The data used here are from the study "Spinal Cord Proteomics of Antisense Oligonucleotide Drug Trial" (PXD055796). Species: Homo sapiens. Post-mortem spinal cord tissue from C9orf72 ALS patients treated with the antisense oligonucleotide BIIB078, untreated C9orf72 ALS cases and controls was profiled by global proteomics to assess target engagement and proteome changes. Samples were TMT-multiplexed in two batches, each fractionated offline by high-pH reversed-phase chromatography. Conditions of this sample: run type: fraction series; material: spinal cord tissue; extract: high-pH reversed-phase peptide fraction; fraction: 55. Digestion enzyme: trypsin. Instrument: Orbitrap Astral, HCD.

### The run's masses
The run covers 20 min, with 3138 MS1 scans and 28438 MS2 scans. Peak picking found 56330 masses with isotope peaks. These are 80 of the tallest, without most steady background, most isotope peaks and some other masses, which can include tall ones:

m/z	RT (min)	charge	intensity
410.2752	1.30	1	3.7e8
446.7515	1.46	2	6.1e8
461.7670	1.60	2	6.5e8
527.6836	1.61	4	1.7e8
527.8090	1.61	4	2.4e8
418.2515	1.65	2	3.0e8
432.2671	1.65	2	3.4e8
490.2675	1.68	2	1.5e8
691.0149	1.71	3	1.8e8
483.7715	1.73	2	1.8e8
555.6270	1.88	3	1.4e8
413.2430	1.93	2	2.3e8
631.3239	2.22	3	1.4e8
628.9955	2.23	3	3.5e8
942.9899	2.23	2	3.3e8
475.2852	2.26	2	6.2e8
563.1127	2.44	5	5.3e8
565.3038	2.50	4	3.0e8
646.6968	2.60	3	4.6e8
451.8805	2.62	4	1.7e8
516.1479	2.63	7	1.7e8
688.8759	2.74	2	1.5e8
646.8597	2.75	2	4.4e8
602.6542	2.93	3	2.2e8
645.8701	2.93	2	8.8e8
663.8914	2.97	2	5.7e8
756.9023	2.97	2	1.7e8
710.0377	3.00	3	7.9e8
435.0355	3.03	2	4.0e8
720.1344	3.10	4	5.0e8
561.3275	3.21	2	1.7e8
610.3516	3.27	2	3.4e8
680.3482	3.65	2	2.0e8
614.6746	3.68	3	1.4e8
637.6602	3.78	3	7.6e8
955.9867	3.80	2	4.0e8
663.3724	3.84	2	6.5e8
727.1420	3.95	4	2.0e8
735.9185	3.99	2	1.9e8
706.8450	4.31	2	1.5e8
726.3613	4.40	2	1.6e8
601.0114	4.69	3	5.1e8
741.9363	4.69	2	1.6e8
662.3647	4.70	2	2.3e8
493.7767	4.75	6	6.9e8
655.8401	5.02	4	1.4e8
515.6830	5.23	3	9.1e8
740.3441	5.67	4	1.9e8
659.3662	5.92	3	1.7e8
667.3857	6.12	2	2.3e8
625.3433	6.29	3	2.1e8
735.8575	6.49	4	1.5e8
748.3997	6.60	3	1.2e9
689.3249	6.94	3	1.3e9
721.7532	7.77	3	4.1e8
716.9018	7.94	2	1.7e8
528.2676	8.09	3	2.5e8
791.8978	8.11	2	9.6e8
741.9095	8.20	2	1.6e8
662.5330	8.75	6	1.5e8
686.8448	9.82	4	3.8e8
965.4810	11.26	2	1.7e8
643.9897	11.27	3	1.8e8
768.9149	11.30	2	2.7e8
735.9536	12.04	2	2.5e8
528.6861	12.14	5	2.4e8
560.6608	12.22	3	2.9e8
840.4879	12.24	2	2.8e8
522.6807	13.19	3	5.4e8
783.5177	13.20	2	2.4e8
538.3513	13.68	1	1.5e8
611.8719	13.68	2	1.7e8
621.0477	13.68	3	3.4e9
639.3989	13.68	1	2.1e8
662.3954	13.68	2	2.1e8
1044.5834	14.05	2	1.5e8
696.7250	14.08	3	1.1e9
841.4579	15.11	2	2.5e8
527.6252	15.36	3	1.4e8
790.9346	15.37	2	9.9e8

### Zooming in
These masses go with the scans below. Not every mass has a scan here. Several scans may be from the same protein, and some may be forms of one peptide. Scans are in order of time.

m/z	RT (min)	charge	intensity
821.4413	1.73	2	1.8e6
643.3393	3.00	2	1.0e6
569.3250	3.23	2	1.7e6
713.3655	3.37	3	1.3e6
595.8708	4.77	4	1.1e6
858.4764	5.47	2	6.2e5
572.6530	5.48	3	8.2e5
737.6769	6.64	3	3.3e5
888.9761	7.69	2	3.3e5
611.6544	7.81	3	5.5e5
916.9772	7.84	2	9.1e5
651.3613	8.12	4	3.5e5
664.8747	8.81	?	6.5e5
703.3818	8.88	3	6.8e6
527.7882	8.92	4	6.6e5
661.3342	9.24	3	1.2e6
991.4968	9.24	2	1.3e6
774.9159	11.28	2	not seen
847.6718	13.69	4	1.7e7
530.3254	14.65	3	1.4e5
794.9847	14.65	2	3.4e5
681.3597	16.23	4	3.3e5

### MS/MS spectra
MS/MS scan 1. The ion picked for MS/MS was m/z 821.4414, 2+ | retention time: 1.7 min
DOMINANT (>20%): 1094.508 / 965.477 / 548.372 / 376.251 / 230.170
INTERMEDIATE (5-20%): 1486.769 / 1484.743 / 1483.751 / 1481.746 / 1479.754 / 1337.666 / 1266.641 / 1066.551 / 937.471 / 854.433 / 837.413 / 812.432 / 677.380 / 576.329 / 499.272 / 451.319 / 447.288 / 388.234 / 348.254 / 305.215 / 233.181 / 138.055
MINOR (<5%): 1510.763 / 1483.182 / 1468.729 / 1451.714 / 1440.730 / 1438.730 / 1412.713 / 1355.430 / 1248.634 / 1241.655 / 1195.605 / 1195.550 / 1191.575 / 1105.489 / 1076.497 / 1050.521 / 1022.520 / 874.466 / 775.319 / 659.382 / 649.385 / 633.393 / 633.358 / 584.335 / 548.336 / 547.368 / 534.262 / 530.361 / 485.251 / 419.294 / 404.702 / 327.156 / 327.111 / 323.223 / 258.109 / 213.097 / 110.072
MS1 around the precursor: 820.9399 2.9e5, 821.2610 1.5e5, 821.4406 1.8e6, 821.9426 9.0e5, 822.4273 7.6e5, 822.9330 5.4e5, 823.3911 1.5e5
Labelled peaks: int. QE (258.109), whole tag (305.215), a1 (348.254), b1 (376.251), a2 (419.294), b2 (447.288), y1 (451.319), y2-18 (530.361), a3 (548.336), y2 (548.372), b3 (576.329), a4 (649.385), b4 (677.380), p-18^2 (812.432), b5 (837.413), a6 (937.471), b6 (965.477), y6 (1066.551), b7-18 (1076.497), b7 (1094.508), b8 (1191.575), y7 (1195.605), y8-18 (1248.634), y8 (1266.641)
Ranking:
1. [+304.2071]-AAETC[+57.0215]QEPK[+304.2071], confident, 99%
Protein: NADH dehydrogenase [ubiquinone] 1 alpha subcomplex assembly factor 4 (NDUFAF4, Q9P032)

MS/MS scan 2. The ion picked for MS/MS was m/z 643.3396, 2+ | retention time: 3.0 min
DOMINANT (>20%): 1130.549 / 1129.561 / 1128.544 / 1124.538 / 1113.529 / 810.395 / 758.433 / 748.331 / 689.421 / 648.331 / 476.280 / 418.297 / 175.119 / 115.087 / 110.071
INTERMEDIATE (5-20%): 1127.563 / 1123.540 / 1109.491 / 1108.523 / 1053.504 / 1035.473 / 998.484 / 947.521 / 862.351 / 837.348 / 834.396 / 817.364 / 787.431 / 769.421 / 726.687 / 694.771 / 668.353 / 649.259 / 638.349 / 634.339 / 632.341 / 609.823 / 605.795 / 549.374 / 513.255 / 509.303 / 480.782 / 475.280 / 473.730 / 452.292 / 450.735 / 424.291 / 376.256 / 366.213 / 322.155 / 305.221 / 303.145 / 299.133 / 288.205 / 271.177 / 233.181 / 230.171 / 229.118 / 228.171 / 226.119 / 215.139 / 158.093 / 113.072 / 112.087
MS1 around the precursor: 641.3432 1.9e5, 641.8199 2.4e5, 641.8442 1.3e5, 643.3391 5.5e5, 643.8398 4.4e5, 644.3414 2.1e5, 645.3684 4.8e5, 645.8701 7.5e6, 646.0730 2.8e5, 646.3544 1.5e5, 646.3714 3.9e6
Labelled peaks: R-17 immonium (112.087), y1-17 (158.093), y1 (175.119), y2-17 (271.177), y2 (288.205), a1 (424.291), y4 (476.280), b2 (509.303), p-18^2 (634.339), b3 (638.349), y6 (648.331), b5 (810.395), y8-17 (817.364), y8 (834.396), b7 (998.484)
Ranking:
1. [+304.2071]-FGEGDSTIR, confident, 99%
Protein: MAM domain-containing glycosylphosphatidylinositol anchor protein 2 (MDGA2, Q7Z553)

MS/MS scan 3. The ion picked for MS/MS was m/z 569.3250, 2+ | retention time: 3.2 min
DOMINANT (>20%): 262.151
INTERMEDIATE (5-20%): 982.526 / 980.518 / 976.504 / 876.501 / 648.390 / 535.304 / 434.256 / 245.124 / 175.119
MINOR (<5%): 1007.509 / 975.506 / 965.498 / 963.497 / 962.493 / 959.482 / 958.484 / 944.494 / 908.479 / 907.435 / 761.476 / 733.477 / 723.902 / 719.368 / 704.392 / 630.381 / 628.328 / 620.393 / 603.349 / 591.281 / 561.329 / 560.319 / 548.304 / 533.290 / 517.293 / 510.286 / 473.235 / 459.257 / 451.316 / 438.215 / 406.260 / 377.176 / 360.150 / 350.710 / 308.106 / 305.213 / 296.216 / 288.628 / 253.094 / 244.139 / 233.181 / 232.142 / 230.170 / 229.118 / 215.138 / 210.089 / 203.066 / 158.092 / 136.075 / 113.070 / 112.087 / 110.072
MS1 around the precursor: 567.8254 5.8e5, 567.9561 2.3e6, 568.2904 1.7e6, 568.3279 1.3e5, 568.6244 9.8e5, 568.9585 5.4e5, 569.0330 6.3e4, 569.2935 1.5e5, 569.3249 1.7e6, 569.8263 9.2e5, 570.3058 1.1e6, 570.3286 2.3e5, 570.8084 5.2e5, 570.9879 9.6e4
Labelled peaks: R-17 immonium (112.087), y1-17 (158.092), y1 (175.119), int. DS (203.066), int. TL (215.138), int. LD (229.118), y2-18 (244.139), y2-17 (245.124), y2 (262.151), whole tag (305.213), y3-17 (360.150), y3 (377.176), a1 (406.260), b1 (434.256), y4-17 (473.235), b2-18 (517.293), b2 (535.304), p-18^2 (560.319), y5 (603.349), a3 (620.393), b3-18 (630.381), b3 (648.390), y6 (704.392), a4 (733.477), b4 (761.476), b5 (876.501)
Ranking:
1. [+304.2071]-ETLLDSR, confident, 99%
Protein: Exportin-4 (XPO4, Q9C0E2)

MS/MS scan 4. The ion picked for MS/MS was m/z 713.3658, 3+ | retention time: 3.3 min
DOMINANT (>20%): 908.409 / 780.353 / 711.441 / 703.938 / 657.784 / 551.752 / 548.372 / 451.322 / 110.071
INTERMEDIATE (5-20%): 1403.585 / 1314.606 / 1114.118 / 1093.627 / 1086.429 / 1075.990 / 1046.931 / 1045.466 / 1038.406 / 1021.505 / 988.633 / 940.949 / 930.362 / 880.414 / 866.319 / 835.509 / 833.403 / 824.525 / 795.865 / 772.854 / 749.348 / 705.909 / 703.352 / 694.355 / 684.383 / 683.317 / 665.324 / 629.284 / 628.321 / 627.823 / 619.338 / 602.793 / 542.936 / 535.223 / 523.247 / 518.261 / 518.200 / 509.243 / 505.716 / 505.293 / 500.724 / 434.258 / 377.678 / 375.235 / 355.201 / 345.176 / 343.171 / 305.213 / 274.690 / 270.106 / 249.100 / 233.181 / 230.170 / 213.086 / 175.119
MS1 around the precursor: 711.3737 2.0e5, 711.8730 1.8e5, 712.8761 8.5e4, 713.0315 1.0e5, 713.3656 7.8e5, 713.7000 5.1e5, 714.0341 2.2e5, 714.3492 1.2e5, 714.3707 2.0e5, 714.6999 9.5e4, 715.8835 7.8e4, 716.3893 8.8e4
Labelled peaks: H immonium (110.071), int. PD (213.086), int. GPD (270.106), y2^2 (274.690), whole tag (305.213), b1 (434.258), y1 (451.322), b2 (505.293), b6^2 (523.247), y2 (548.372), b7^2 (551.752), b9^2 (657.784), b3 (665.324), y3 (711.441), b4 (780.353), b11^2 (795.865), y4 (824.525), a5 (880.414), b5 (908.409), b6 (1045.466), y7 (1093.627)
Ranking:
1. [+304.2071]-EAC[+57.0215]DQHGPDLYPK[+304.2071], confident, 99%
Protein: Oxygen-dependent coproporphyrinogen-III oxidase, mitochondrial (CPOX, P36551)

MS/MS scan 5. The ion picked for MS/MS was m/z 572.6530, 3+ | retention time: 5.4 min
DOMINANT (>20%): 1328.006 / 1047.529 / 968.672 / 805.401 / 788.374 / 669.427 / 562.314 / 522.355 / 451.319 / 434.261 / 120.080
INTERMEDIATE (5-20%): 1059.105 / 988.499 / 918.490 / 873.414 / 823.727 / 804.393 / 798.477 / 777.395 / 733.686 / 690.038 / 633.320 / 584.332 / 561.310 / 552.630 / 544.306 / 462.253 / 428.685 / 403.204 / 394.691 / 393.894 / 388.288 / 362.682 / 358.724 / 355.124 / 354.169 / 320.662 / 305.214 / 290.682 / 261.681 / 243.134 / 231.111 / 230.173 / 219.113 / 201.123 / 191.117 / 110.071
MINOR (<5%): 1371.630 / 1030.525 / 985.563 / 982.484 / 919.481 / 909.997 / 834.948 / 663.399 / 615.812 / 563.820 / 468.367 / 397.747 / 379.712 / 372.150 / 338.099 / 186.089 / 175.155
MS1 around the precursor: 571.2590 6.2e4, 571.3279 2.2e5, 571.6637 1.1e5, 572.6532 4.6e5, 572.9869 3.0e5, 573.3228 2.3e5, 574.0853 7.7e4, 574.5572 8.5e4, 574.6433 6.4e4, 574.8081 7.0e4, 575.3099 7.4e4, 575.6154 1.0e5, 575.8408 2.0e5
Labelled peaks: F immonium (120.080), int. FA-28 (191.117), int. FA (219.113), int. LE (243.134), y2^2 (261.681), whole tag (305.214), int. QQD (372.150), b1 (434.261), y1 (451.319), y2 (522.355), b2-18 (544.306), b2 (562.314), y3 (669.427), b4-17 (788.374), y4 (798.477), b4 (805.401), b5 (918.490), b6 (1047.529)
Ranking:
1. [+304.2071]-EQQDLEFAK[+304.2071], confident, 99%
Protein: 26S proteasome non-ATPase regulatory subunit 3 (PSMD3, O43242)

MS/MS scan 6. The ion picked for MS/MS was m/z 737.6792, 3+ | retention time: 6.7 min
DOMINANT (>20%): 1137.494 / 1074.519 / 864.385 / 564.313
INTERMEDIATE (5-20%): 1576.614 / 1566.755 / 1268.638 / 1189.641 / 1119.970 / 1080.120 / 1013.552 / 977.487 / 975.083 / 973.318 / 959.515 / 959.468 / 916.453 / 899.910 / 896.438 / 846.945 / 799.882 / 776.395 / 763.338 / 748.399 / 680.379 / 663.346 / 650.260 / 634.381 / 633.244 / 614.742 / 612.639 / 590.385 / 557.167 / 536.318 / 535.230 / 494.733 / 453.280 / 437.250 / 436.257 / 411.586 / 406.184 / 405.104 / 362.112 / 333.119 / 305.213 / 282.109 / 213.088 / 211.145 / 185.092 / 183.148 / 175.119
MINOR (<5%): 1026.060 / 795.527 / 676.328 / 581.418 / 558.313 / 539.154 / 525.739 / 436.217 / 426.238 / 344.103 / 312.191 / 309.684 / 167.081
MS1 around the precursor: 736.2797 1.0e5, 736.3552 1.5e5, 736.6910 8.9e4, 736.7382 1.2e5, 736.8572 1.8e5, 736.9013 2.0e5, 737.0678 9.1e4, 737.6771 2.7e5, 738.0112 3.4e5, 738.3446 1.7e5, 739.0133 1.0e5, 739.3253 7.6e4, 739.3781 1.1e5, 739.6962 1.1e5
Labelled peaks: y1 (175.119), int. PL-28 (183.148), int. PD-28 (185.092), int. PL (211.145), int. PD (213.088), whole tag (305.213), int. PLT (312.191), int. C[+57.0215]SN-18 (344.103), int. C[+57.0215]SN (362.112), int. DEC[+57.0215] (405.104), y3 (406.184), b1 (436.257), y4 (535.230), a2 (536.318), b2 (564.313), y5 (650.260), a4 (748.399), y6 (763.338), b4 (776.395), y7 (864.385), y8-18 (959.468), y8 (977.487), y9 (1074.519), b7 (1137.494)
Ranking:
1. [+304.2071]-MQPDC[+57.0215]SNPLTLDEC[+57.0215]AR, confident, 99%
Protein: Tuftelin-interacting protein 11 (TFIP11, Q9UBB9)

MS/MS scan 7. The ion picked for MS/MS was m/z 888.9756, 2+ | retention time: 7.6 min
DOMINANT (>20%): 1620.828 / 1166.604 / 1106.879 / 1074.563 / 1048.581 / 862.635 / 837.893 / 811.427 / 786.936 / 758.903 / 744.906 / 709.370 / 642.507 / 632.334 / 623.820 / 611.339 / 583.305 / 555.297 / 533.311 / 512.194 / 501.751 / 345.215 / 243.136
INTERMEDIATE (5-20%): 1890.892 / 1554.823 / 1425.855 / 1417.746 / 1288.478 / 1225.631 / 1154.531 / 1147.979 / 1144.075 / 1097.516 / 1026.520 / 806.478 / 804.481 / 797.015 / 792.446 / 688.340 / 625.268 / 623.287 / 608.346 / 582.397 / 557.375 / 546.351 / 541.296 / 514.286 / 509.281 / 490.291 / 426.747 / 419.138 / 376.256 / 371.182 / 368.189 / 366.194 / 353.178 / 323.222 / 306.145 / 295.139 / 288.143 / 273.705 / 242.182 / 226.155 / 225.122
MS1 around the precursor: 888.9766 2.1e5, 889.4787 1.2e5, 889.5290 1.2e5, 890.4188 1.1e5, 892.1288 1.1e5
Labelled peaks: y2-18 (243.136), y5 (514.286), b6^2 (555.297), b2-17 (557.375), y6 (611.339), b8-17^2 (623.820), b8^2 (632.334), b10^2 (709.370), b11^2 (758.903), b7 (1166.604), b10 (1417.746)
Ranking:
1. [+304.2071]-RLDYQEGPPGVEI, tentative, 60%
Protein: Inter-alpha-trypsin inhibitor heavy chain H4 (ITIH4, Q14624), if the peptide is right

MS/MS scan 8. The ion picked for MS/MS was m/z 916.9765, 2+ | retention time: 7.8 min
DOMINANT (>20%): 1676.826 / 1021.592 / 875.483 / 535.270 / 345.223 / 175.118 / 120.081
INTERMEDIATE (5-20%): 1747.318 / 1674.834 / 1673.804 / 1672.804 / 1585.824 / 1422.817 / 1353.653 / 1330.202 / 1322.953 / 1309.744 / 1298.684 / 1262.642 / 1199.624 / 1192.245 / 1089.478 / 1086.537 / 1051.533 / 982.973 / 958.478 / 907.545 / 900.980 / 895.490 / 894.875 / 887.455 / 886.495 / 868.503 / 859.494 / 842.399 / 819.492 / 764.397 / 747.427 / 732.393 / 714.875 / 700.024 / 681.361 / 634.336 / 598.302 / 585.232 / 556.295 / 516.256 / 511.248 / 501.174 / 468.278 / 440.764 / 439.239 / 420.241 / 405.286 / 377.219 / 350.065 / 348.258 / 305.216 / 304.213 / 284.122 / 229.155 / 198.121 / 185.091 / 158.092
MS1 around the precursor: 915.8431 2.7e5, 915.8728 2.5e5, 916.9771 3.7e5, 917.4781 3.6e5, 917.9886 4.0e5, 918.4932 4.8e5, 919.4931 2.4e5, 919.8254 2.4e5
Labelled peaks: y1-17 (158.092), y1 (175.118), int. PAD (284.122), whole tag (305.216), y3 (345.223), b1 (420.241), b2 (535.270), b3 (634.336), b4 (747.427), b5 (875.483), y9 (958.478), y10 (1086.537), y11 (1199.624), y12 (1298.684)
Ranking:
1. [+304.2071]-DDVIQIC[+57.0215]GPADGIR, confident, 99%
Protein: Alpha-globin transcription factor CP2 (TFCP2, Q12800)

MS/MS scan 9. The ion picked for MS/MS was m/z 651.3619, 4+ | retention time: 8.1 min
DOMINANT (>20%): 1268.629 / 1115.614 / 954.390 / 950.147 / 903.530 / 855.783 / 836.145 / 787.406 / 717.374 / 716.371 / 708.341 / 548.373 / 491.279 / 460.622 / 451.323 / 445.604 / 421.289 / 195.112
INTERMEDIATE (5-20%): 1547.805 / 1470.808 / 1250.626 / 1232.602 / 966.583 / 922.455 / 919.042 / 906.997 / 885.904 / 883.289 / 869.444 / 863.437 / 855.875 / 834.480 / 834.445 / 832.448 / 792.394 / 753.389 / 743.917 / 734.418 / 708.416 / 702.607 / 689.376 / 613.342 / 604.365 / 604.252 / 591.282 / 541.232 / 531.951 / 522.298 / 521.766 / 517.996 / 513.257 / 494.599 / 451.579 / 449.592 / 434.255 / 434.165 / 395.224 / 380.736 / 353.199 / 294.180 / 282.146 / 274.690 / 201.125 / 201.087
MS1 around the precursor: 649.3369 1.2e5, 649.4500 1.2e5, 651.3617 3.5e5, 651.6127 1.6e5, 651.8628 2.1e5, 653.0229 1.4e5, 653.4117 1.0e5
Labelled peaks: y2^2 (274.690), b1 (434.255), y1 (451.323), b2 (491.279), y2 (548.373), a4 (689.376), b4 (717.374), b9-18 (1250.626), b9 (1268.629)
Ranking:
1. [+304.2071]-EGPEPPEEVPPPTTPPVPK[+304.2071], fairly confident, 90%
Protein: Protein PRRC2A (PRRC2A, P48634)

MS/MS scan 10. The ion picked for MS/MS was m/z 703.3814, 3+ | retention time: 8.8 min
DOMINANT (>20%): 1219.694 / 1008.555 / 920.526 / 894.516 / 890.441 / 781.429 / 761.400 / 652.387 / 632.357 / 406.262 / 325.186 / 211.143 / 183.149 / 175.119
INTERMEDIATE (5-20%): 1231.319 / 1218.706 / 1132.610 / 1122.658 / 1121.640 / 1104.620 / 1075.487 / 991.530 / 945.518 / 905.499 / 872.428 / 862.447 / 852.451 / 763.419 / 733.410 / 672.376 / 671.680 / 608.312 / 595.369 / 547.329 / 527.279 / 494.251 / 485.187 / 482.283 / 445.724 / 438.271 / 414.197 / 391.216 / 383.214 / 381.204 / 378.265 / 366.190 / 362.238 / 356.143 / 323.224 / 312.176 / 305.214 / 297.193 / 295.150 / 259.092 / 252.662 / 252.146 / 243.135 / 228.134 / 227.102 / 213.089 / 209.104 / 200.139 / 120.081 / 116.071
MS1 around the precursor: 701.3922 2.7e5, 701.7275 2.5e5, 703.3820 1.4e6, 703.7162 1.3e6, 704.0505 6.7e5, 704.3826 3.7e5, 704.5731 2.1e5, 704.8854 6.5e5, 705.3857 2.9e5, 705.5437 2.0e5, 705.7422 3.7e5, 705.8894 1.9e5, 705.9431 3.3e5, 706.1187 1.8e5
Labelled peaks: y1 (175.119), int. PL-28 (183.149), int. LN-28 (200.139), int. AH (209.104), int. PL (211.143), int. PE (227.102), int. LN (228.134), int. LE (243.135), int. EE (259.092), y2-17 (295.150), whole tag (305.214), y2 (312.176), int. PLN (325.186), int. PEE (356.143), y3-17 (366.190), a1 (378.265), y3 (383.214), y7^2 (391.216), b1 (406.262), int. NLEG (414.197), int. PLNL (438.271), y4 (482.283), int. PEEE (485.187), y5 (595.369), b3 (632.357), y6 (652.387), b4 (761.400), y7-18 (763.419), y7 (781.429), a5 (862.447), b5-18 (872.428), b5 (890.441), y8 (894.516), y9-17 (991.530), y9 (1008.555), y10-17 (1104.620), y10 (1121.640)
Ranking:
1. [+304.2071]-TPEEEPLNLEGLVAHR, confident, 99%
Protein: Tensin-1 (TNS1, Q9HBL0)

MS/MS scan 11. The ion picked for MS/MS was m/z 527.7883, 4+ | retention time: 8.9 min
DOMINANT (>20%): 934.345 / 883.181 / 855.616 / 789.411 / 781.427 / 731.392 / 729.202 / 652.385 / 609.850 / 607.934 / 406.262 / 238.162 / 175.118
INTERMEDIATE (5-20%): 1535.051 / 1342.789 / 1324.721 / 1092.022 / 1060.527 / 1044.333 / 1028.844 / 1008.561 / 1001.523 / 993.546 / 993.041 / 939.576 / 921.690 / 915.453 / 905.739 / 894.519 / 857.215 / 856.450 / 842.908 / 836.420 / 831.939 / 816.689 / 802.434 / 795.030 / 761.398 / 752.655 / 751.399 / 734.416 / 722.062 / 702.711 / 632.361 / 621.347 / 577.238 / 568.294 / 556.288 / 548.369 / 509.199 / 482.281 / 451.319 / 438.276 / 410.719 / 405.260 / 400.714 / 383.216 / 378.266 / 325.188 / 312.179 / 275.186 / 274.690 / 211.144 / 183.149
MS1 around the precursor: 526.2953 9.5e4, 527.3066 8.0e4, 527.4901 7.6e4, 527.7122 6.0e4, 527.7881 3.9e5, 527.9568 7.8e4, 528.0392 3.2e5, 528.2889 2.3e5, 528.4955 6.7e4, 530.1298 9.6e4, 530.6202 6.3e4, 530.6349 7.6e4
The same neutral mass as scan 10, at another charge and at about the same time. The peaks in common include that scan's y1, y2, y3, y4, y6, y7, y8 and y9.
Labelled peaks: y1 (175.118), y2 (312.179), int. PLN (325.188), a1 (378.266), y3 (383.216), b1 (406.262), y4 (482.281), y15^3 (568.294), y11^2 (609.850), b3 (632.361), y6 (652.385), b4 (761.398), y7 (781.427), y8 (894.519), y9 (1008.561)
Ranking:
1. [+304.2071]-TPEEEPLNLEGLVAHR, confident, 99%
Protein: Tensin-1 (TNS1, Q9HBL0)

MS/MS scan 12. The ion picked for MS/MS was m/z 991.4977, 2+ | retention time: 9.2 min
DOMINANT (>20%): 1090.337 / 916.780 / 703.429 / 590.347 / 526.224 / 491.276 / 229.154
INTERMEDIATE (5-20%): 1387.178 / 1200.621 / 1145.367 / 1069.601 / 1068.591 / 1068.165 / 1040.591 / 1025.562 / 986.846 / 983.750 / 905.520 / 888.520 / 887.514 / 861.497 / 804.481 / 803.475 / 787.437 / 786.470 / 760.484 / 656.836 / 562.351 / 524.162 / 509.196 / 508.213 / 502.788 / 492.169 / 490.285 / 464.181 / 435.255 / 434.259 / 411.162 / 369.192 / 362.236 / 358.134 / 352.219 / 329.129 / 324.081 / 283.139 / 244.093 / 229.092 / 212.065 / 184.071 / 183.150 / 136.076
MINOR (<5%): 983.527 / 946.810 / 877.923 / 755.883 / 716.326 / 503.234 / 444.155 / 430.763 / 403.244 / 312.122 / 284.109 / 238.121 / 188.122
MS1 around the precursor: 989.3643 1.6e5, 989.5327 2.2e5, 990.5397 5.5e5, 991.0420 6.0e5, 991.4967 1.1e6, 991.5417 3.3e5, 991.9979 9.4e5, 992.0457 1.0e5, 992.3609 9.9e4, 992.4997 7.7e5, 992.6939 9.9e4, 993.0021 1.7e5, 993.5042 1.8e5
Labelled peaks: Y immonium (136.076), int. NN (229.092), y2 (229.154), int. NE (244.093), int. PAN (283.139), int. C[+57.0215]PA (329.129), int. NNE (358.134), b1 (362.236), b2 (491.276), int. PANNE (526.224), a3 (562.351), b3 (590.347), b4 (703.429), b5-18 (786.470), b5 (804.481), b6-18 (887.514), b6 (905.520), a7 (1040.591), b7 (1068.591)
Ranking:
1. [+304.2071]-GEVITTYC[+57.0215]PANNEPI, confident, 99%
Protein: Alpha-aminoadipic semialdehyde dehydrogenase (ALDH7A1, P49419)

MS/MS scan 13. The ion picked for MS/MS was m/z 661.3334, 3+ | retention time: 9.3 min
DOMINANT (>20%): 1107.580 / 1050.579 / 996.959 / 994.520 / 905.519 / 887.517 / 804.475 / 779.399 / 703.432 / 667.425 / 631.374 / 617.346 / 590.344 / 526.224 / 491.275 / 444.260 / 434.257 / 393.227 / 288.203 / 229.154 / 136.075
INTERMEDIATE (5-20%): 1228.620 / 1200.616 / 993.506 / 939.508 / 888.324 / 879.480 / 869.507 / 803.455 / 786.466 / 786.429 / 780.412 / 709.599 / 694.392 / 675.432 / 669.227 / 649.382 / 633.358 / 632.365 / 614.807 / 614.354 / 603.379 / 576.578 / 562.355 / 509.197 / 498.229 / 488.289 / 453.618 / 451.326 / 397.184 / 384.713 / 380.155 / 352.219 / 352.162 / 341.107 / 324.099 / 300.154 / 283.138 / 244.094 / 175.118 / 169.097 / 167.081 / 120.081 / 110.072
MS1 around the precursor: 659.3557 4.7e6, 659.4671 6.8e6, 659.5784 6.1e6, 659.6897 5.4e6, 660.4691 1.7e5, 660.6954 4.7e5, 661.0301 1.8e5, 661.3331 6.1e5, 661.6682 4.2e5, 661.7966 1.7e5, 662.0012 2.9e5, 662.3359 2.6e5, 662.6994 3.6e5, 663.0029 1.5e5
Same neutral mass as scan 12, at another charge and at about the same time. The peaks in common include scan 12's b2, b3, b4, b5, b6 and y2.
Labelled peaks: Y immonium (136.075), y2 (229.154), int. PAN (283.138), int. PANN (397.184), b2 (491.275), int. PANNE (526.224), a3 (562.355), b3 (590.344), a4 (675.432), b4 (703.432), b5-18 (786.466), b5 (804.475), b6-18 (887.517), b6 (905.519), b7-18 (1050.579), a8 (1200.616), b8 (1228.620)
Ranking:
1. [+304.2071]-GEVITTYC[+57.0215]PANNEPI, confident, 98%
Protein: Alpha-aminoadipic semialdehyde dehydrogenase (ALDH7A1, P49419)

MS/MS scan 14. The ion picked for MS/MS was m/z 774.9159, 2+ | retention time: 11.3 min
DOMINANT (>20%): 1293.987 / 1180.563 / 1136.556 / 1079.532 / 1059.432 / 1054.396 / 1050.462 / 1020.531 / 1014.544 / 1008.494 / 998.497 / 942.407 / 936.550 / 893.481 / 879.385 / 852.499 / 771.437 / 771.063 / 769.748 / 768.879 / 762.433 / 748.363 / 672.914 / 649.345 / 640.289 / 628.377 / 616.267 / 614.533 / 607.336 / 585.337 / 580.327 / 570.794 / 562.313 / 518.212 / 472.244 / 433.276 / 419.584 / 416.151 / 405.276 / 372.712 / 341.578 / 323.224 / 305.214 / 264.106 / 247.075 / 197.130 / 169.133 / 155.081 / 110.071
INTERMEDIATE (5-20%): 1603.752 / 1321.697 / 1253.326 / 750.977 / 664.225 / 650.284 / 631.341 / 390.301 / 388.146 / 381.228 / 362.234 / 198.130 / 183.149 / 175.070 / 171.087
Labelled peaks: whole tag (305.214), a1 (405.276), b1 (433.276), b2 (562.313), b3-18 (631.341), b3 (649.345), b4 (762.433), b5 (893.481), b6 (1008.494), b7 (1079.532), b8 (1136.556)
Ranking:
1. [+304.2071]-QESIMDAGPVVV, confident, 99%
Protein: Tyrosine-protein phosphatase non-receptor type 11 (PTPN11, Q06124)

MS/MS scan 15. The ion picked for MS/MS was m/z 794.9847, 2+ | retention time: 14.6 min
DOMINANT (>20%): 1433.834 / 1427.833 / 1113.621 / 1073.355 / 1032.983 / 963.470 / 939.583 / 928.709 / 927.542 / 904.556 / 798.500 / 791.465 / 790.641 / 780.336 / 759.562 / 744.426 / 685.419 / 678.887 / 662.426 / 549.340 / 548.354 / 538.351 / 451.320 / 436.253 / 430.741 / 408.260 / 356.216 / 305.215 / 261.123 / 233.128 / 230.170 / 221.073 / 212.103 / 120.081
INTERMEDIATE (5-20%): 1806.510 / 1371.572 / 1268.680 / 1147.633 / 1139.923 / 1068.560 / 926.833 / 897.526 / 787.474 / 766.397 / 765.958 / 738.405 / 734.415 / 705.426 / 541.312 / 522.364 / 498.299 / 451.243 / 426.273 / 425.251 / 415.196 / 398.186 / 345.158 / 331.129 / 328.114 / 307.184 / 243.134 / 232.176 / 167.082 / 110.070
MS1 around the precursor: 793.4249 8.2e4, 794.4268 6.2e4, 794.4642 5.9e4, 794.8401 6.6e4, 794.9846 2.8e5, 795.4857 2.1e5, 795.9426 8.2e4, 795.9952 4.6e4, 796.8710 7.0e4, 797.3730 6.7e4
Labelled peaks: F immonium (120.081), whole tag (305.215), int. ILE (356.216), a1 (408.260), b1 (436.253), y1 (451.320), y2 (538.351), b2 (549.340), b3 (662.426), y3 (685.419), b4 (791.465), y4 (798.500), b5 (904.556), y5 (927.542)
Ranking:
1. [+304.2071]-MILELFSK[+304.2071], confident, 99%
Protein: Glutathione S-transferase omega-1 (GSTO1, P78417)

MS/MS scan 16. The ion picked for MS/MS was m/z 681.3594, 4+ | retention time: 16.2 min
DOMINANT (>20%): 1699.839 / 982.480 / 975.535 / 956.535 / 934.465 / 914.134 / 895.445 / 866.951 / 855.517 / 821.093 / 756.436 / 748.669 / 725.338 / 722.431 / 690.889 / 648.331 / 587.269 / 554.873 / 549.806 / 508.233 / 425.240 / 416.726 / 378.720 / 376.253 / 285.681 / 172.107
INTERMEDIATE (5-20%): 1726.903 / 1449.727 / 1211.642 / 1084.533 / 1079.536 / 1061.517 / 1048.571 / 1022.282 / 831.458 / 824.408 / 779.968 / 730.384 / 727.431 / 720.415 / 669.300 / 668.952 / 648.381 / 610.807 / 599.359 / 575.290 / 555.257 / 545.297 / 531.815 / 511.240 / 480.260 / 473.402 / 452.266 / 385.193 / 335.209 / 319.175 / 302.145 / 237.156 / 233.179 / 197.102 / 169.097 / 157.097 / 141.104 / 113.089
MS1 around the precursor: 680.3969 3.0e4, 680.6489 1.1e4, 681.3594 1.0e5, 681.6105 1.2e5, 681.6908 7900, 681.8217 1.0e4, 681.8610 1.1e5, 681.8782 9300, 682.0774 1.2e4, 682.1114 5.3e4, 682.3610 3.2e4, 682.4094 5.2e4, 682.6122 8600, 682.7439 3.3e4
Labelled peaks: y3-17 (302.145), y3 (319.175), b1 (376.253), int. PPWV (480.260), y6 (725.338), b4 (756.436), b5 (855.517), y8 (895.445), y18^2 (934.465), y9 (982.480), y10-18 (1061.517), y10 (1079.536), b9 (1211.642), y16 (1699.839)
Ranking:
1. [+304.2071]-APPWVPAMGFTLAPSLGC[+57.0215]FVGSR, fairly confident, 90%
Protein: Translocator protein (TSPO, P30536)

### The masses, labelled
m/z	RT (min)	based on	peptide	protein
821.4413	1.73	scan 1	[+304.2071]-AAETC[+57.0215]QEPK[+304.2071]	NDUFAF4
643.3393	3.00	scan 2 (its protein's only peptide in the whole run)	[+304.2071]-FGEGDSTIR	MDGA2 (rests on one peptide)
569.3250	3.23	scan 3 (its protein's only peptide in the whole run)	[+304.2071]-ETLLDSR	XPO4 (rests on one peptide)
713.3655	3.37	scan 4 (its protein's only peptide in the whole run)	[+304.2071]-EAC[+57.0215]DQHGPDLYPK[+304.2071]	CPOX (rests on one peptide)
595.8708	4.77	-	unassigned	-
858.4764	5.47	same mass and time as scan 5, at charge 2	[+304.2071]-EQQDLEFAK[+304.2071]	PSMD3
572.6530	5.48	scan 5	[+304.2071]-EQQDLEFAK[+304.2071]	PSMD3
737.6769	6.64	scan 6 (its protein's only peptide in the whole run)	[+304.2071]-MQPDC[+57.0215]SNPLTLDEC[+57.0215]AR	TFIP11 (rests on one peptide)
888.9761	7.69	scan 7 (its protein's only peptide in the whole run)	[+304.2071]-RLDYQEGPPGVEI (uncertain)	ITIH4, if the peptide is right (rests on one peptide)
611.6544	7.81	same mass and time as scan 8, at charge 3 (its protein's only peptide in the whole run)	[+304.2071]-DDVIQIC[+57.0215]GPADGIR	TFCP2 (rests on one peptide)
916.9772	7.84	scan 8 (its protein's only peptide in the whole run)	[+304.2071]-DDVIQIC[+57.0215]GPADGIR	TFCP2 (rests on one peptide)
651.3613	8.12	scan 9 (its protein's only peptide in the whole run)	[+304.2071]-EGPEPPEEVPPPTTPPVPK[+304.2071]	PRRC2A (rests on one peptide)
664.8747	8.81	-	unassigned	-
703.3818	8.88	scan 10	[+304.2071]-TPEEEPLNLEGLVAHR	TNS1
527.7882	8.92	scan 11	[+304.2071]-TPEEEPLNLEGLVAHR	TNS1
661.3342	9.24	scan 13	[+304.2071]-GEVITTYC[+57.0215]PANNEPI	ALDH7A1
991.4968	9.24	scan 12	[+304.2071]-GEVITTYC[+57.0215]PANNEPI	ALDH7A1
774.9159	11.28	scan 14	[+304.2071]-QESIMDAGPVVV	PTPN11
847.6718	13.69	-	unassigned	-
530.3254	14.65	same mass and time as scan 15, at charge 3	[+304.2071]-MILELFSK[+304.2071]	GSTO1
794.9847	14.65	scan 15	[+304.2071]-MILELFSK[+304.2071]	GSTO1
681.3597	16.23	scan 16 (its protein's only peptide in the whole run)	[+304.2071]-APPWVPAMGFTLAPSLGC[+57.0215]FVGSR	TSPO (rests on one peptide)